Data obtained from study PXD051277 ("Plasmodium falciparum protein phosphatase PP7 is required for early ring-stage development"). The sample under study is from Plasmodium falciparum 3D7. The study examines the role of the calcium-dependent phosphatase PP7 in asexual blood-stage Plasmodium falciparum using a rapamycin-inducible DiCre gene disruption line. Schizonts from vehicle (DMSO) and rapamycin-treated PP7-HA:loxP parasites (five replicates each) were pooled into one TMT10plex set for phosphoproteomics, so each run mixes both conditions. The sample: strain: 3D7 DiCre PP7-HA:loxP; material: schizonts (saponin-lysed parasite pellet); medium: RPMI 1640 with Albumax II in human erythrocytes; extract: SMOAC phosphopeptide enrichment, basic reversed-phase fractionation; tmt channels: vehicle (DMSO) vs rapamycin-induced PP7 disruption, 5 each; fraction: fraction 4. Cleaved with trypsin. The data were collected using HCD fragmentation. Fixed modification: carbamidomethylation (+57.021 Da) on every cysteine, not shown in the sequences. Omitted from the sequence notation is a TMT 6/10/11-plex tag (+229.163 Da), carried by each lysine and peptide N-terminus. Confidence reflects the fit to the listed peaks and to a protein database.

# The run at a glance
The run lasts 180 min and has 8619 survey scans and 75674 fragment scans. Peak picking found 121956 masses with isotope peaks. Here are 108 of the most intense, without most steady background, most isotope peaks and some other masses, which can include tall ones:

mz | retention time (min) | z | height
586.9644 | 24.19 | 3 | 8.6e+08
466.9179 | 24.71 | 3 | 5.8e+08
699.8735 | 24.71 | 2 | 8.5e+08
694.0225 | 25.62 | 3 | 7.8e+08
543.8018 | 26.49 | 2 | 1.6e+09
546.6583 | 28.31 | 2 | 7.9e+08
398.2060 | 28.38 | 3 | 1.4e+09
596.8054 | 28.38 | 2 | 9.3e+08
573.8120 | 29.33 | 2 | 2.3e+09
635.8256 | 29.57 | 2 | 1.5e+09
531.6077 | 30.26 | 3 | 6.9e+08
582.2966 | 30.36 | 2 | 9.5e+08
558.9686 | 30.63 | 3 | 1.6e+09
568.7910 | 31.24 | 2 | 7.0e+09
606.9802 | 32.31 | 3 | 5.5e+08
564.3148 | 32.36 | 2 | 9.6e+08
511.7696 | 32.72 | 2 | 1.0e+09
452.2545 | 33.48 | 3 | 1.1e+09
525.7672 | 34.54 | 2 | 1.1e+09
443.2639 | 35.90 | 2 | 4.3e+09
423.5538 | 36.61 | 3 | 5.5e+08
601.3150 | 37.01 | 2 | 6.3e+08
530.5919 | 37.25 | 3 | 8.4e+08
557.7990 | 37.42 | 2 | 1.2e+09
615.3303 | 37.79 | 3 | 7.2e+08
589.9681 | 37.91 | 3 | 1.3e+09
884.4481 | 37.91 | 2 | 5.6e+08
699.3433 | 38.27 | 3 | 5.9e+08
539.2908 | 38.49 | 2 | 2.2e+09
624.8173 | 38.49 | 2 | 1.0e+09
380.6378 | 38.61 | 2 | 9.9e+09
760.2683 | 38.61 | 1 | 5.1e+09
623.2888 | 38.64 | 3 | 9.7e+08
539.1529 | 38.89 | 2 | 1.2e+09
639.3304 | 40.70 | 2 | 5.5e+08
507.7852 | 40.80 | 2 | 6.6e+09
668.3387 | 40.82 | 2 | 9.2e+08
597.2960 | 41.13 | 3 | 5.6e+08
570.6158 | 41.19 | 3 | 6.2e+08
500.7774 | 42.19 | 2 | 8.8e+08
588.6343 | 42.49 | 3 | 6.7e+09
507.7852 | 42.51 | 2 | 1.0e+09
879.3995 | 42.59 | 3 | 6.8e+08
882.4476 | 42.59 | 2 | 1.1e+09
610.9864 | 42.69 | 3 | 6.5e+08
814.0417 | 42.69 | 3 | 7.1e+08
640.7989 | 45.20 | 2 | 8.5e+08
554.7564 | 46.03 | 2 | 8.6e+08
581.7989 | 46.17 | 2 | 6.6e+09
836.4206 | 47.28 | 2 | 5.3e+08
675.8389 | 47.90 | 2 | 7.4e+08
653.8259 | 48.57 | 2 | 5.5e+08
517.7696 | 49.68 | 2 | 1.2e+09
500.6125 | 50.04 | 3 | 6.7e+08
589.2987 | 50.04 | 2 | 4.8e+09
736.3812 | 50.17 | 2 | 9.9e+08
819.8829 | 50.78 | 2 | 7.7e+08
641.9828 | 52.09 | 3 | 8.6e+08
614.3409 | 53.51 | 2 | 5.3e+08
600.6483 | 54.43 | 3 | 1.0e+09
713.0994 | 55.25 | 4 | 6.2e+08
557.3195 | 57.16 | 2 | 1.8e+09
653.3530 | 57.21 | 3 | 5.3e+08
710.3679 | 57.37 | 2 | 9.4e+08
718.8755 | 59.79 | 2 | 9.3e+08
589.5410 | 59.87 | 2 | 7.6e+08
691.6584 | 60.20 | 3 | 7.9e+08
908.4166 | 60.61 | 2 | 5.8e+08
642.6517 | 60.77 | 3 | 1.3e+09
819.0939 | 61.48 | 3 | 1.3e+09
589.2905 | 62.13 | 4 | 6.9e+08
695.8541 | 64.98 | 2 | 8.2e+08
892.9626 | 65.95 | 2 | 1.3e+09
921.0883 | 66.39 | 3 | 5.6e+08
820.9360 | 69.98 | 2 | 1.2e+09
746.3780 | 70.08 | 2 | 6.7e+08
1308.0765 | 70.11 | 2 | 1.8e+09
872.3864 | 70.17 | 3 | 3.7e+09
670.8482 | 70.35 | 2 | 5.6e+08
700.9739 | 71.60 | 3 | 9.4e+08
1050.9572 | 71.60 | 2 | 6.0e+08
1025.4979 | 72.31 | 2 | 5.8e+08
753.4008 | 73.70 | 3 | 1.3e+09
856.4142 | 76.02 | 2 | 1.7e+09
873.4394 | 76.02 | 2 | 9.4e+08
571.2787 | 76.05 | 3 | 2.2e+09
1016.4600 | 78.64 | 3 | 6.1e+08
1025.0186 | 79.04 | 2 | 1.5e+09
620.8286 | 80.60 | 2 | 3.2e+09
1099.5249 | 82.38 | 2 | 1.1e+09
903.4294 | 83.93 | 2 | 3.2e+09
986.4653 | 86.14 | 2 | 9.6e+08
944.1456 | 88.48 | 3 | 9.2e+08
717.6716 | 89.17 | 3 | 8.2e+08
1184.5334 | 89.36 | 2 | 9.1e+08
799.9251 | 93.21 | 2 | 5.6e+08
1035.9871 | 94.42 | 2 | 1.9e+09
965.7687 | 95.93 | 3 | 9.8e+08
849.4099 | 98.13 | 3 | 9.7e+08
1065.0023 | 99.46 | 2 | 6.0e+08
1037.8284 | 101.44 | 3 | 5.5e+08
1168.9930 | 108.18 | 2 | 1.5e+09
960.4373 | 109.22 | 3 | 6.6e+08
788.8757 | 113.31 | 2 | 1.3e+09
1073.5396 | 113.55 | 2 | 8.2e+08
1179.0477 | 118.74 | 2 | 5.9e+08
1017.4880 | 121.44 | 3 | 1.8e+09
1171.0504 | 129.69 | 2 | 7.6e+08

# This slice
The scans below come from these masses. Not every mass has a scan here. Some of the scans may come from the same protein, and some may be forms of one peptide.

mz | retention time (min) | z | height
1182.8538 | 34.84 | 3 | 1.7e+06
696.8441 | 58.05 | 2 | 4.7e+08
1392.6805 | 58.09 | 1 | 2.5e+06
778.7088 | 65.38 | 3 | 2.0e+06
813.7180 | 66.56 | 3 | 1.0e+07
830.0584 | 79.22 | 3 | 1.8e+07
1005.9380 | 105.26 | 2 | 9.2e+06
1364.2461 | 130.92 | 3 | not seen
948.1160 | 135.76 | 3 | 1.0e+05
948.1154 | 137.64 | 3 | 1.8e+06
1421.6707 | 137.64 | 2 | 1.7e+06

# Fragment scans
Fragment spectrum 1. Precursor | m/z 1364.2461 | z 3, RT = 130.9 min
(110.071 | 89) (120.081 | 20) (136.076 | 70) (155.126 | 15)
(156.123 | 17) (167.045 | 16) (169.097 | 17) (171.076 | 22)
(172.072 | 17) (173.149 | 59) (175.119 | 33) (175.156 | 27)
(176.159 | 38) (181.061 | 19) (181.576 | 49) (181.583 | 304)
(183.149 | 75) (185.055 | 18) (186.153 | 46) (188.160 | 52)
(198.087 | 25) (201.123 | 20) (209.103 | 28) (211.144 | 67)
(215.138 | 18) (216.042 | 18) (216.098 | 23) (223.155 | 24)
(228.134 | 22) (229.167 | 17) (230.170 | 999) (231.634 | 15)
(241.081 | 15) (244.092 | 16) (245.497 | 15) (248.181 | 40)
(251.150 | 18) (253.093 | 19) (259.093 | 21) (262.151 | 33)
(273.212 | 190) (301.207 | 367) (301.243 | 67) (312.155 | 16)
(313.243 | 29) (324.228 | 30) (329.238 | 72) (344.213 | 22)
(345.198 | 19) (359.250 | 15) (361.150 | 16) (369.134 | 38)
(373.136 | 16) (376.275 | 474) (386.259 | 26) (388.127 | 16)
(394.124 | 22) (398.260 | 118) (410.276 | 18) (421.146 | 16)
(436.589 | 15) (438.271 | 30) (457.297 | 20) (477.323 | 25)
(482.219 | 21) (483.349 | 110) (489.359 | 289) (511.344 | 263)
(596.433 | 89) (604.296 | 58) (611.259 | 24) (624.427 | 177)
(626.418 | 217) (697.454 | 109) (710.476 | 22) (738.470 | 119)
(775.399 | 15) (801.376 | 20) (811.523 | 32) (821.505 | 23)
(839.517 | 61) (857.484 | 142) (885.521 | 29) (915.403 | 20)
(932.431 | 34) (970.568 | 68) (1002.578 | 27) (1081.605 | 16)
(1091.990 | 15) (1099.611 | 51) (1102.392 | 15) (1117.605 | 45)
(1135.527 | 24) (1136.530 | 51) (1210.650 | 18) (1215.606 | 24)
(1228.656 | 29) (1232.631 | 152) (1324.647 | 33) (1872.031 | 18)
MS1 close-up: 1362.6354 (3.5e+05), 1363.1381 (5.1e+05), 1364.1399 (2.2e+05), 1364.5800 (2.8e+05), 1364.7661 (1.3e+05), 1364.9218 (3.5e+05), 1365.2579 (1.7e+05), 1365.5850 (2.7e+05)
Match: APIINTYDDINNNS[+79.9663]NS[+79.9663]T[+79.9663]NGNM[+15.9949]NEEICAHLK - 85% / something else - 15%
Labelled peaks: 110.07 immonium H, 136.08 immonium Y, 172.07 internal NG, 183.15 internal PI-CO, 198.09 internal NT-H2O, 209.10 internal AH, 211.14 internal PI, 216.10 internal NT, 223.16 internal HL-CO, 228.13 internal IN, 230.17 whole tag, 241.08 internal EE-H2O, 244.09 internal NE, 251.15 internal HL, 259.09 internal EE, 273.21 a1, 301.21 b1, 324.23 internal PII, 359.25 y1-NH3, 369.13 internal CAH, 373.14 internal NEE, 376.28 y1, 394.12 internal YDD, 398.26 b2, 438.27 internal PIIN, 482.22 internal ICAH, 483.35 a3, 489.36 y2, 511.34 b3, 596.43 a4, 624.43 b4, 626.42 y3, 697.45 y4, 710.48 a5, 738.47 b5, 811.52 a6, 821.51 b6-H2O, 839.52 b6, 857.48 y5, 970.57 y6, 1002.58 b7, 1081.61 y7-H2O, 1099.61 y7, 1117.61 b8, 1210.65 y8-H2O, 1215.61 b9-NH3, 1228.66 y8, 1232.63 b9

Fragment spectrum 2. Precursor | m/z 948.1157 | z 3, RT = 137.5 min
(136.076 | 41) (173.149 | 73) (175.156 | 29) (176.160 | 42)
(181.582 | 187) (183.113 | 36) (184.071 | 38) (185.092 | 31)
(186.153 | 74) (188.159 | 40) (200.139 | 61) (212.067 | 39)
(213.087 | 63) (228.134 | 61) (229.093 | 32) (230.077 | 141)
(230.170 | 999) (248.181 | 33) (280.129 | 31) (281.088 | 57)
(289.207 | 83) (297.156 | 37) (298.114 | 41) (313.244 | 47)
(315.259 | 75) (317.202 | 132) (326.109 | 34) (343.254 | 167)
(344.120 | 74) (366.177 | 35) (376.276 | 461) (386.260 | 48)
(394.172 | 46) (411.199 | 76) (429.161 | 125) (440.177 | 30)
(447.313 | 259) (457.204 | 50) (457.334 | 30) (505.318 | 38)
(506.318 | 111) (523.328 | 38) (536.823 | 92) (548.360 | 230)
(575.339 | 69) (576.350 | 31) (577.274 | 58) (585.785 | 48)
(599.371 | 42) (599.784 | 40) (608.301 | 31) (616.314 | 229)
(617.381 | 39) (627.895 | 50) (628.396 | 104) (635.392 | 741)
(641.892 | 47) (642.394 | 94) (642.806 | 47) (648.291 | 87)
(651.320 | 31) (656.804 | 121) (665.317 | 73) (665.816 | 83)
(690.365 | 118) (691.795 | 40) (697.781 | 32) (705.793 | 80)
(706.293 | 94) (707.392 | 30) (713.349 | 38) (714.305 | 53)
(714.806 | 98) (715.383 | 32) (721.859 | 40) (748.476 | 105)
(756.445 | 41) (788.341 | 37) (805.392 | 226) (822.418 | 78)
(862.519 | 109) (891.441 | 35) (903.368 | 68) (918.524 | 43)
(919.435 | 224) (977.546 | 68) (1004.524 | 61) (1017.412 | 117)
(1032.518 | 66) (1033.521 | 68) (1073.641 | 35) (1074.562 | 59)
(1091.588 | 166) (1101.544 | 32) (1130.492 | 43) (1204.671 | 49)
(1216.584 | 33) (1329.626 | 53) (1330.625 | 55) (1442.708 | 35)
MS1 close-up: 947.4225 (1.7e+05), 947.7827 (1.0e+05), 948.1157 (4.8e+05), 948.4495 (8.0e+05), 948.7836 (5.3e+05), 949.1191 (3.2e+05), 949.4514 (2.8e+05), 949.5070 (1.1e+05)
Match: LYS[+79.9663]DDNIS[+79.9663]NNLINDNISTAK - 99%
Labelled peaks: 136.08 immonium Y, 200.14 internal NI-CO, 228.13 internal NI, 229.09 internal NN, 230.08 internal DN, 230.17 whole tag, 281.09 internal IS[+79.9663], 315.26 a1, 343.25 b1, 344.12 internal NDN, 376.28 y1, 447.31 y2, 457.20 internal INDN, 506.32 b2, 548.36 y3, 575.34 b3-H3PO4, 617.38 y4-H2O, 635.39 y4, 690.37 b4-H3PO4, 707.39 y11-H2O 2+, 748.48 y5, 788.34 b4, 805.39 b5-H3PO4, 862.52 y6, 903.37 b5, 919.44 b6-H3PO4, 977.55 y7, 1017.41 b6, 1032.52 b7-H3PO4, 1033.52 b7-H3PO4 13C, 1074.56 y8-NH3, 1091.59 y8, 1130.49 b7, 1204.67 y9

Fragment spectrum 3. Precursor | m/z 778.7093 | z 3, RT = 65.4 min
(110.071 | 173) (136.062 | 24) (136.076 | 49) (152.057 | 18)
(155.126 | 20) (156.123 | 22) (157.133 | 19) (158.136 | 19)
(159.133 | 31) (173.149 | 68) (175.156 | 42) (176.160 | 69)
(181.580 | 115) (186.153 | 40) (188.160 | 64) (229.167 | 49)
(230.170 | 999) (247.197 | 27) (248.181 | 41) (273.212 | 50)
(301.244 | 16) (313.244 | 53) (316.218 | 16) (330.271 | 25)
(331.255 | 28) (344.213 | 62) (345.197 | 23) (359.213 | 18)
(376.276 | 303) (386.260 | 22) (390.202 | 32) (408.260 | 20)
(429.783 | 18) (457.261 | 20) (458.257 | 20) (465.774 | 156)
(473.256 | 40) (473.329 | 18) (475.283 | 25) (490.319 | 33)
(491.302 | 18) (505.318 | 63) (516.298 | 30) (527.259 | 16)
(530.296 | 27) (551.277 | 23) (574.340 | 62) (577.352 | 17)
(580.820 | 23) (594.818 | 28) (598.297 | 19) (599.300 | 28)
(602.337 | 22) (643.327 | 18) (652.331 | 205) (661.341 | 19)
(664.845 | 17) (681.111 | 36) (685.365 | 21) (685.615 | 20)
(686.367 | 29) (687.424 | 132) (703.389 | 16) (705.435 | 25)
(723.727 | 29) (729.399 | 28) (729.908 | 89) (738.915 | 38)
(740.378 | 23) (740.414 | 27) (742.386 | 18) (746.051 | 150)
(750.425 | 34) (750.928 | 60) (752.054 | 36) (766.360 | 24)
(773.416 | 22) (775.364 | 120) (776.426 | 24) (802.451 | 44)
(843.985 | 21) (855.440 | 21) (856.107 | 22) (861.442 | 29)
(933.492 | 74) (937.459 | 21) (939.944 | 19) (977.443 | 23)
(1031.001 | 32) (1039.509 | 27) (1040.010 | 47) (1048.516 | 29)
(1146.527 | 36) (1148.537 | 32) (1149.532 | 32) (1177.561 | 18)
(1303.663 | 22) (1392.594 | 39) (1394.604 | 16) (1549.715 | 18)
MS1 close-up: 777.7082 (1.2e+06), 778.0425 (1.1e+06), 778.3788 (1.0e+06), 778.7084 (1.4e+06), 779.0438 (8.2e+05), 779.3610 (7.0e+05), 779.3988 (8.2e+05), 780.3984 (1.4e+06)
Match: NNKDEEDMDLS[+79.9663]EK - 99%
Labelled peaks: 230.17 whole tag, 316.22 a1, 344.21 b1, 376.28 y1, 408.26 b3 2+, 457.26 b4-NH3 2+, 458.26 b2, 465.77 b4 2+, 505.32 y2, 530.30 b5 2+, 574.34 y3-H3PO4, 594.82 b6 2+, 602.34 internal KDE, 643.33 b7-H2O 2+, 652.33 b7 2+, 687.42 y4-H3PO4, 746.05 parent-H3PO4 3+, 766.36 b9-H2O 2+, 775.36 b9 2+, 802.45 y5-H3PO4, 933.49 y6-H3PO4, 1048.52 y7-H3PO4, 1177.56 y8-H3PO4, 1303.66 b7, 1549.72 b9

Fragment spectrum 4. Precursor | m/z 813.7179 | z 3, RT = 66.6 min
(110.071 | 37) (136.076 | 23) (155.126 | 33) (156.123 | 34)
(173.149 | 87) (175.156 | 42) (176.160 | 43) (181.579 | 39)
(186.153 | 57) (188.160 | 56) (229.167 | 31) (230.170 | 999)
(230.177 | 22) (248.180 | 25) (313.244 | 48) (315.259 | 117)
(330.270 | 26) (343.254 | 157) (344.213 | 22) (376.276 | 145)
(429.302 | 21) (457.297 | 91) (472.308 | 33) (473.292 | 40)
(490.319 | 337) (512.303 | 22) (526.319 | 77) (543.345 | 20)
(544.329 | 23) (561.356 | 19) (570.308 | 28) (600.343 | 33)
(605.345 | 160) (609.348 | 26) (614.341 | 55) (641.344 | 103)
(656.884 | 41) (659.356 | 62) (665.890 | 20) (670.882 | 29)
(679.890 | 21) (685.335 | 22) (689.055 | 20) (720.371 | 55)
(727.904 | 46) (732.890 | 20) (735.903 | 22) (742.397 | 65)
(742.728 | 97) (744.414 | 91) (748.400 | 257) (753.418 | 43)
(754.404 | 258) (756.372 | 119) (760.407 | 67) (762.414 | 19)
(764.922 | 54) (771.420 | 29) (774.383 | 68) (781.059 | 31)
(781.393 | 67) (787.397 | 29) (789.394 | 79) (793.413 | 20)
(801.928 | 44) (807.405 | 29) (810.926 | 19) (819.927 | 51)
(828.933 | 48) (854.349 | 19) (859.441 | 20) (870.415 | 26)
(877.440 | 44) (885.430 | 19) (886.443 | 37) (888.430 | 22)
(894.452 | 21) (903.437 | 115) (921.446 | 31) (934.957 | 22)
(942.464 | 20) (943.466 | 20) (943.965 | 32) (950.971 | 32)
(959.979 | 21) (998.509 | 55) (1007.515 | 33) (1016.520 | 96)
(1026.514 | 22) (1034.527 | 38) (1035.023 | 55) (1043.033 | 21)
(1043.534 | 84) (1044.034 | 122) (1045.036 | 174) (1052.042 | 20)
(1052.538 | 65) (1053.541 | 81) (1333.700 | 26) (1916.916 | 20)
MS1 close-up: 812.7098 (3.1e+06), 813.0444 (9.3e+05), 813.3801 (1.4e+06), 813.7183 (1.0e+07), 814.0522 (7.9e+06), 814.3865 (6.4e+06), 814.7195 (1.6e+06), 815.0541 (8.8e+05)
Match: LNS[+79.9663]DDNKLNS[+79.9663]DDNK - 99%
Labelled peaks: 230.17 whole tag, 315.26 a1, 343.25 b1, 376.28 y1, 429.30 a2, 457.30 b2, 472.31 y2-H2O, 473.29 y2-NH3, 490.32 y2, 526.32 b3-H3PO4, 605.35 y3, 614.34 b7-H3PO4 2+, 641.34 b4-H3PO4, 670.88 b8-H3PO4 2+, 720.37 y4, 727.90 b9-H3PO4 2+, 744.41 y9-H3PO4 2+, 756.37 b5-H3PO4, 781.06 parent-H3PO4 3+, 781.39 parent-H3PO4 3+ 13C, 789.39 y5-H3PO4, 801.93 y10-H3PO4 2+, 854.35 b5, 859.44 y11-H3PO4 2+, 870.42 b6-H3PO4, 903.44 y6-H3PO4, 1016.52 y7-H3PO4

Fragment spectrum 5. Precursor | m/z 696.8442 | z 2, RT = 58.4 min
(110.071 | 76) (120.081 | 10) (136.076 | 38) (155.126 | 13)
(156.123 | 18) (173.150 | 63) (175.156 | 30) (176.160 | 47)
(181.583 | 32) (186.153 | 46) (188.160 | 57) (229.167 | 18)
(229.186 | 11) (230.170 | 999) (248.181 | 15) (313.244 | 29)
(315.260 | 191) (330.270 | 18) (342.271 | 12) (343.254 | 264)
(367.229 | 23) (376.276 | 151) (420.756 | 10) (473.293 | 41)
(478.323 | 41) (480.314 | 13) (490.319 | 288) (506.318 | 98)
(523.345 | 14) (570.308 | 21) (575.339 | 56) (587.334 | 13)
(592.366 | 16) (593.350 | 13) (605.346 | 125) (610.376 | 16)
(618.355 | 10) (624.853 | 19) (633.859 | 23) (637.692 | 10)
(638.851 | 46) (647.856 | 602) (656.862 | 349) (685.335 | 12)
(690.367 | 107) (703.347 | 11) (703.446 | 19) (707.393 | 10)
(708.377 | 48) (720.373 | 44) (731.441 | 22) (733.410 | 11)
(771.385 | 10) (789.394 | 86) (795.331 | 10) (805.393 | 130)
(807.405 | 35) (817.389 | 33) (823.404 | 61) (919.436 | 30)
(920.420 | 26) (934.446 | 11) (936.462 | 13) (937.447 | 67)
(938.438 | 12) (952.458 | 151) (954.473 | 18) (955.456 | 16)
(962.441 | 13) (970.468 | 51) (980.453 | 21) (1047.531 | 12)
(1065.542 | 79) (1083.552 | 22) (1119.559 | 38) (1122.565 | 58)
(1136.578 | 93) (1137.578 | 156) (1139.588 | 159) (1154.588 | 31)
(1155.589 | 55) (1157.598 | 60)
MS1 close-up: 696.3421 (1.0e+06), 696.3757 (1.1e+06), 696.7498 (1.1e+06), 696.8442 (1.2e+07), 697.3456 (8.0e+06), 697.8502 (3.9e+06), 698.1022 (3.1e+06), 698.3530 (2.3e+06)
Match: LYS[+79.9663]DDNK - 99%
Labelled peaks: 136.08 immonium Y, 230.17 whole tag, 315.26 a1, 343.25 b1, 376.28 y1, 473.29 y2-NH3, 478.32 a2, 490.32 y2, 506.32 b2, 575.34 b3-H3PO4, 587.33 y3-H2O, 605.35 y3, 647.86 parent-H3PO4 2+, 690.37 b4-H3PO4, 703.35 y4-NH3, 720.37 y4, 789.39 y5-H3PO4, 805.39 b5-H3PO4, 919.44 b6-H3PO4, 952.46 y6-H3PO4

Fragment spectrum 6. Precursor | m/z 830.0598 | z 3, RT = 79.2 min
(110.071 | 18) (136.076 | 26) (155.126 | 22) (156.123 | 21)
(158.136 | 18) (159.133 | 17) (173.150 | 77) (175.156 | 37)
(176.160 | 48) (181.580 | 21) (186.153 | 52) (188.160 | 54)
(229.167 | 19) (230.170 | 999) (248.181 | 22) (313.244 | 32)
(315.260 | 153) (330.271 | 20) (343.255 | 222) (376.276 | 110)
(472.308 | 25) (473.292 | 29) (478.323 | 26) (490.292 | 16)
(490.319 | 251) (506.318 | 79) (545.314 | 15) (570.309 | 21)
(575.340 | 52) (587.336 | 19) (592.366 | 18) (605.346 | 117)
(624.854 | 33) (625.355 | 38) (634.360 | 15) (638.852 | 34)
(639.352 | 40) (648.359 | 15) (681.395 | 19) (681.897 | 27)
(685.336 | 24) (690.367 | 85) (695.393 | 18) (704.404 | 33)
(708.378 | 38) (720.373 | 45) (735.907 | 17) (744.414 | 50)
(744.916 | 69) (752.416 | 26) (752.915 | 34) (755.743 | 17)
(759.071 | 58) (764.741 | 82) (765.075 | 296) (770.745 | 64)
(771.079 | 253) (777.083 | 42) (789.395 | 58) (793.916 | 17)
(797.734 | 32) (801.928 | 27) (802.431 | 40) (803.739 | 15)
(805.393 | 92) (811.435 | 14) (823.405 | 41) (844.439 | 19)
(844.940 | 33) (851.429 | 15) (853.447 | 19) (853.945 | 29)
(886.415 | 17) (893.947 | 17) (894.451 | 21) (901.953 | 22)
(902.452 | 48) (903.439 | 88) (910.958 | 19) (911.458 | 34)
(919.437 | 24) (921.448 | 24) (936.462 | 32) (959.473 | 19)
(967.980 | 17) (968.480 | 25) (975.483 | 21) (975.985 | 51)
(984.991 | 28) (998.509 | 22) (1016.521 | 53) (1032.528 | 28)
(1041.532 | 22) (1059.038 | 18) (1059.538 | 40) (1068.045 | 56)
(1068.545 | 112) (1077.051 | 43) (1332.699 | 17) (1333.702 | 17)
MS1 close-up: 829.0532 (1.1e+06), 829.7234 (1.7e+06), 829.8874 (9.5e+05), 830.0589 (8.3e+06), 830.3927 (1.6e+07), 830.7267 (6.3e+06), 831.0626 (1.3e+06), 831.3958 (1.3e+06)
Against scan 5, this peptide measures about 1095.48 Da heavier. Shared peaks include scan 5's b1, b2, y1, y2, y3 and y4.
Match: LYS[+79.9663]DDNKLNS[+79.9663]DDNK - 99%
Labelled peaks: 136.08 immonium Y, 230.17 whole tag, 315.26 a1, 343.26 b1, 376.28 y1, 472.31 y2-H2O, 473.29 y2-NH3, 478.32 a2, 490.32 y2, 506.32 b2, 575.34 b3-H3PO4, 587.34 y3-H2O, 605.35 y3, 638.85 b7-H3PO4 2+, 639.35 b7-H3PO4 2+ 13C, 690.37 b4-H3PO4, 695.39 b8-H3PO4 2+, 720.37 y4, 744.41 y9-H3PO4 2+, 744.92 y9-H3PO4 2+ 13C, 752.42 b9-H3PO4 2+, 752.92 b9-H3PO4 2+ 13C, 789.40 y5-H3PO4, 801.93 y10-H3PO4 2+, 802.43 y10-H3PO4 2+ 13C, 805.39 b5-H3PO4, 903.44 y6-H3PO4, 919.44 b6-H3PO4, 1016.52 y7-H3PO4

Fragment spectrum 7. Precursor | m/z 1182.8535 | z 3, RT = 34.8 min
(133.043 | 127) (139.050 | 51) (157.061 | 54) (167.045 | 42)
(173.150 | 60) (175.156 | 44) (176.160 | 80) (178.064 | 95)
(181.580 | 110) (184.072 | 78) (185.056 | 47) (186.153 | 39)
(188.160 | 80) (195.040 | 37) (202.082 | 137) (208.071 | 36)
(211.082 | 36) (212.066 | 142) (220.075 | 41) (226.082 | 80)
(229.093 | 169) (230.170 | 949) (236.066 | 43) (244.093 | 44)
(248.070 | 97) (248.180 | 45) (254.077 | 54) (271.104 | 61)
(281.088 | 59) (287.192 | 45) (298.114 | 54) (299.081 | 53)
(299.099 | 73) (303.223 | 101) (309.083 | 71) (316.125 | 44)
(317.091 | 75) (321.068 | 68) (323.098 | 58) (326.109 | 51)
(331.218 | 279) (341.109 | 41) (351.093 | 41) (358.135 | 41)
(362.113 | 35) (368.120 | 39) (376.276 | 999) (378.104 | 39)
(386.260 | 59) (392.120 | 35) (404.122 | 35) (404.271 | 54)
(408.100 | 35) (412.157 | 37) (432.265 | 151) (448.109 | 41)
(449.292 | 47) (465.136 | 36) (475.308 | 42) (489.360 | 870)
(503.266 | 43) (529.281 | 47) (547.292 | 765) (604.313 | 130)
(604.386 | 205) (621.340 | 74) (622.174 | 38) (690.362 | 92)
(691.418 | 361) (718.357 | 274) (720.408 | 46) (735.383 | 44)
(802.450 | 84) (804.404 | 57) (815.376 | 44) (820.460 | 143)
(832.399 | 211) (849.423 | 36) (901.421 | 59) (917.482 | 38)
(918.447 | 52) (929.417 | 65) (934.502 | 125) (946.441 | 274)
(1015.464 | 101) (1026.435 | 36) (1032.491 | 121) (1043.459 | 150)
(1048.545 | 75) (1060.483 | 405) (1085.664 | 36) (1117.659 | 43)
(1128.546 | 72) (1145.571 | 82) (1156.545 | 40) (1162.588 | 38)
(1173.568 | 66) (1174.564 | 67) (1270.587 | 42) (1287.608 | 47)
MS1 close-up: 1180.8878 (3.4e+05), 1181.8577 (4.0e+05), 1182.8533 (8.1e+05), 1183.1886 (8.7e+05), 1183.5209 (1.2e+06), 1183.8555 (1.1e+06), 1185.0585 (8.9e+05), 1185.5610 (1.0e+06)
Match: TTDGNNNNINNSNSSSCCSNNNNESDIK - 99%
Labelled peaks: 133.04 immonium C(cam), 184.07 internal NS-H2O, 202.08 internal NS, 220.08 internal SC-CO, 226.08 internal NE-H2O, 229.09 internal NN, 230.17 whole tag, 244.09 internal NE, 248.07 internal SC, 298.11 internal NNS-H2O, 303.22 a1, 316.13 internal NNS, 321.07 internal CC, 331.22 b1, 358.14 internal NNE, 362.11 internal CSN, 376.28 y1, 404.27 a2, 408.10 internal SCC, 432.27 b2, 489.36 y2, 529.28 b3-H2O, 547.29 b3, 604.31 b4, 604.39 y3, 690.36 a5, 691.42 y4, 718.36 b5, 802.45 y5-H2O, 804.40 a6, 815.38 b6-NH3, 820.46 y5, 832.40 b6, 917.48 y6-NH3, 918.45 a7, 934.50 y6, 946.44 b7, 1032.49 a8, 1043.46 b8-NH3, 1048.55 y7, 1060.48 b8, 1145.57 y8-NH3, 1156.55 b9-NH3, 1162.59 y8, 1173.57 b9, 1174.56 b9 13C, 1270.59 b10-NH3, 1287.61 b10

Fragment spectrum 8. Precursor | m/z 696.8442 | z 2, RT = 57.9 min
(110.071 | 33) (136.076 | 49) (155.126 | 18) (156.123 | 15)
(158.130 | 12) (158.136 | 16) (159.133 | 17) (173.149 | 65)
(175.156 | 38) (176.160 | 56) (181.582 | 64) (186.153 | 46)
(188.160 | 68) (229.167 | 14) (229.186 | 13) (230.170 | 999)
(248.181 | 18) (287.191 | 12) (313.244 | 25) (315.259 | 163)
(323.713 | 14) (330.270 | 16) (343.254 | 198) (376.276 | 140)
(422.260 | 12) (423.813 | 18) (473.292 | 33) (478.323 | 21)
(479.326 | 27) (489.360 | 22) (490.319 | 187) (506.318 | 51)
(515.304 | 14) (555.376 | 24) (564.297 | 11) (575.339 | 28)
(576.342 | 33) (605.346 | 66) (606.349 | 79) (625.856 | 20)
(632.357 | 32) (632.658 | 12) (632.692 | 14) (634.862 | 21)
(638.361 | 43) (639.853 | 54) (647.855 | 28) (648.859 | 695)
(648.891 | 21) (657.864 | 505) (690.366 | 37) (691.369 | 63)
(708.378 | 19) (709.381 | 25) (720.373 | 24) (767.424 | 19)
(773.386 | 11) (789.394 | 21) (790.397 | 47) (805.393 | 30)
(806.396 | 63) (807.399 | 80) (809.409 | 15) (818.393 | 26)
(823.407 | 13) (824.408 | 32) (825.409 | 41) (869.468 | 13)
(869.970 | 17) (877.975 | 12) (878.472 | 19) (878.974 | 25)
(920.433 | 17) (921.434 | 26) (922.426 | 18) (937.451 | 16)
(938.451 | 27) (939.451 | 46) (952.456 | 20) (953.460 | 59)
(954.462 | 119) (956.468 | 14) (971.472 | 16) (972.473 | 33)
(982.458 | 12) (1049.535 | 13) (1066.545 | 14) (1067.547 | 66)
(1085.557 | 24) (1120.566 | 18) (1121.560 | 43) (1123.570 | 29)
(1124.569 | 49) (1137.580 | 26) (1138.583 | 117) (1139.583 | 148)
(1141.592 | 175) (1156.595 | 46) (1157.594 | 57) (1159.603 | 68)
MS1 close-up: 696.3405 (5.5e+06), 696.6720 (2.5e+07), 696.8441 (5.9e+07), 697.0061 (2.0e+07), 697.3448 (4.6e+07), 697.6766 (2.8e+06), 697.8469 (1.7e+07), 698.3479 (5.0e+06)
The same precursor as scan 5. Recurring here: that scan's b1, b2, y1, y2, y3 and y4.
Match: LYS[+79.9663]DDNK - 99%
Labelled peaks: 136.08 immonium Y, 230.17 whole tag, 315.26 a1, 343.25 b1, 376.28 y1, 473.29 y2-NH3, 478.32 a2, 490.32 y2, 506.32 b2, 575.34 b3-H3PO4, 605.35 y3, 647.86 parent-H3PO4 2+, 690.37 b4-H3PO4, 720.37 y4, 789.39 y5-H3PO4, 805.39 b5-H3PO4, 952.46 y6-H3PO4

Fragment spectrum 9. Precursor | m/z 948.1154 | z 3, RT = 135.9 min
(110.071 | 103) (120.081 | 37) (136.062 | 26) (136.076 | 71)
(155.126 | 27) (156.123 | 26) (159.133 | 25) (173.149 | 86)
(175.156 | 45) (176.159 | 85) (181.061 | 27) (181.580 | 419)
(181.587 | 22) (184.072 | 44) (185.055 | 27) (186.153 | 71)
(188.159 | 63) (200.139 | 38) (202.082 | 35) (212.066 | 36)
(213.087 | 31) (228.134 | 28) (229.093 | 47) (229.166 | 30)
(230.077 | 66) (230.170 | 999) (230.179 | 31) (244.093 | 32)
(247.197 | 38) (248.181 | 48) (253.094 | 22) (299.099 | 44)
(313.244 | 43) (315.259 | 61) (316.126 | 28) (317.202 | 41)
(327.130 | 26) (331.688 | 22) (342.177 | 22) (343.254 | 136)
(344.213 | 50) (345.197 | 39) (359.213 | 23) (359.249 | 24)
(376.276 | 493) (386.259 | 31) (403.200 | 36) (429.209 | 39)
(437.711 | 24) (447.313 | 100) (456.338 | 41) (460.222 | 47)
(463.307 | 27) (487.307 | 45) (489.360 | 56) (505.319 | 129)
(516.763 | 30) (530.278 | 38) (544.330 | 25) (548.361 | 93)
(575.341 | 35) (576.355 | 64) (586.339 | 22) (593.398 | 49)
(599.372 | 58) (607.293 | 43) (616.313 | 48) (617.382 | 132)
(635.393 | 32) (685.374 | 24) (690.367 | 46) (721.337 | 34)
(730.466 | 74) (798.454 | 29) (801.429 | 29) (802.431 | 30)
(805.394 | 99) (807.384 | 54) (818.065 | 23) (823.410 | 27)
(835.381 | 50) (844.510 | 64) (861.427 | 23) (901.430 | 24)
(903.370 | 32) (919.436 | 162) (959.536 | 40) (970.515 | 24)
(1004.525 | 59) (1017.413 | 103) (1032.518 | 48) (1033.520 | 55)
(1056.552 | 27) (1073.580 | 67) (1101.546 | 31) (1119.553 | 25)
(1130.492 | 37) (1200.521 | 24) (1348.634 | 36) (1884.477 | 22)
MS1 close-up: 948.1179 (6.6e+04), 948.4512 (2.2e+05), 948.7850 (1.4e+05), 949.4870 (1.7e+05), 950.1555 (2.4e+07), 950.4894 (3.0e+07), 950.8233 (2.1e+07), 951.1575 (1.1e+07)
Same precursor as scan 2, but 2 min earlier. A modification may sit on another residue here, which would move the fragments between the two sites. Recurring here: that scan's b1, b5, b6, b7, y1, y2 and y3.
Match: LYS[+79.9663]DDNISNNLINDNIS[+79.9663]TAK - 99%
Labelled peaks: 136.08 immonium Y, 230.17 whole tag, 315.26 a1, 316.13 internal SNN, 342.18 internal NNL, 343.25 b1, 359.25 y1-NH3, 376.28 y1, 429.21 internal NISN, 447.31 y2, 548.36 y3, 575.34 b3-H3PO4, 617.38 y4-H3PO4, 690.37 b4-H3PO4, 730.47 y5-H3PO4, 805.39 b5-H3PO4, 844.51 y6-H3PO4, 903.37 b5, 919.44 b6-H3PO4, 959.54 y7-H3PO4, 1017.41 b6, 1032.52 b7-H3PO4, 1033.52 b7-H3PO4 13C, 1073.58 y8-H3PO4, 1119.55 b8-H3PO4, 1130.49 b7

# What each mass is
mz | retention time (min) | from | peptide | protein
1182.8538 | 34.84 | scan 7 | TTDGNNNNINNSNSSSCCSNNNNESDIK | LisH domain-containing protein, putative (Q8IET1)
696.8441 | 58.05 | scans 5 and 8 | LYS[+79.9663]DDNK | LisH domain-containing protein, putative (Q8IET1)
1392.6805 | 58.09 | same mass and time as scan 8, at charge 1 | LYS[+79.9663]DDNK | LisH domain-containing protein, putative (Q8IET1)
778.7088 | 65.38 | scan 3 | NNKDEEDMDLS[+79.9663]EK | LisH domain-containing protein, putative (Q8IET1)
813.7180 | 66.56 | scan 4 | LNS[+79.9663]DDNKLNS[+79.9663]DDNK | LisH domain-containing protein, putative (Q8IET1)
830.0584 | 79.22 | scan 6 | LYS[+79.9663]DDNKLNS[+79.9663]DDNK | LisH domain-containing protein, putative (Q8IET1)
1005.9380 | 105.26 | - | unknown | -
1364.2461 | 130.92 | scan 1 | APIINTYDDINNNS[+79.9663]NS[+79.9663]T[+79.9663]NGNM[+15.9949]NEEICAHLK | LisH domain-containing protein, putative (Q8IET1)
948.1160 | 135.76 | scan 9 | LYS[+79.9663]DDNISNNLINDNIS[+79.9663]TAK | LisH domain-containing protein, putative (Q8IET1)
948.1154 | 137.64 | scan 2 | LYS[+79.9663]DDNIS[+79.9663]NNLINDNISTAK | LisH domain-containing protein, putative (Q8IET1)
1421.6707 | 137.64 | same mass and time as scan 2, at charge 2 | LYS[+79.9663]DDNIS[+79.9663]NNLINDNISTAK | LisH domain-containing protein, putative (Q8IET1)

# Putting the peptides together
- Scans 1, 2, 3, 4, 5, 6, 7, 8 and 9: 7 peptides of LisH domain-containing protein, putative (PF3D7_1303400, Q8IET1). These scans cover residues 385-412, 551-563, 573-586, 601-614, 636-655 and 662-691 of its 1022 residues.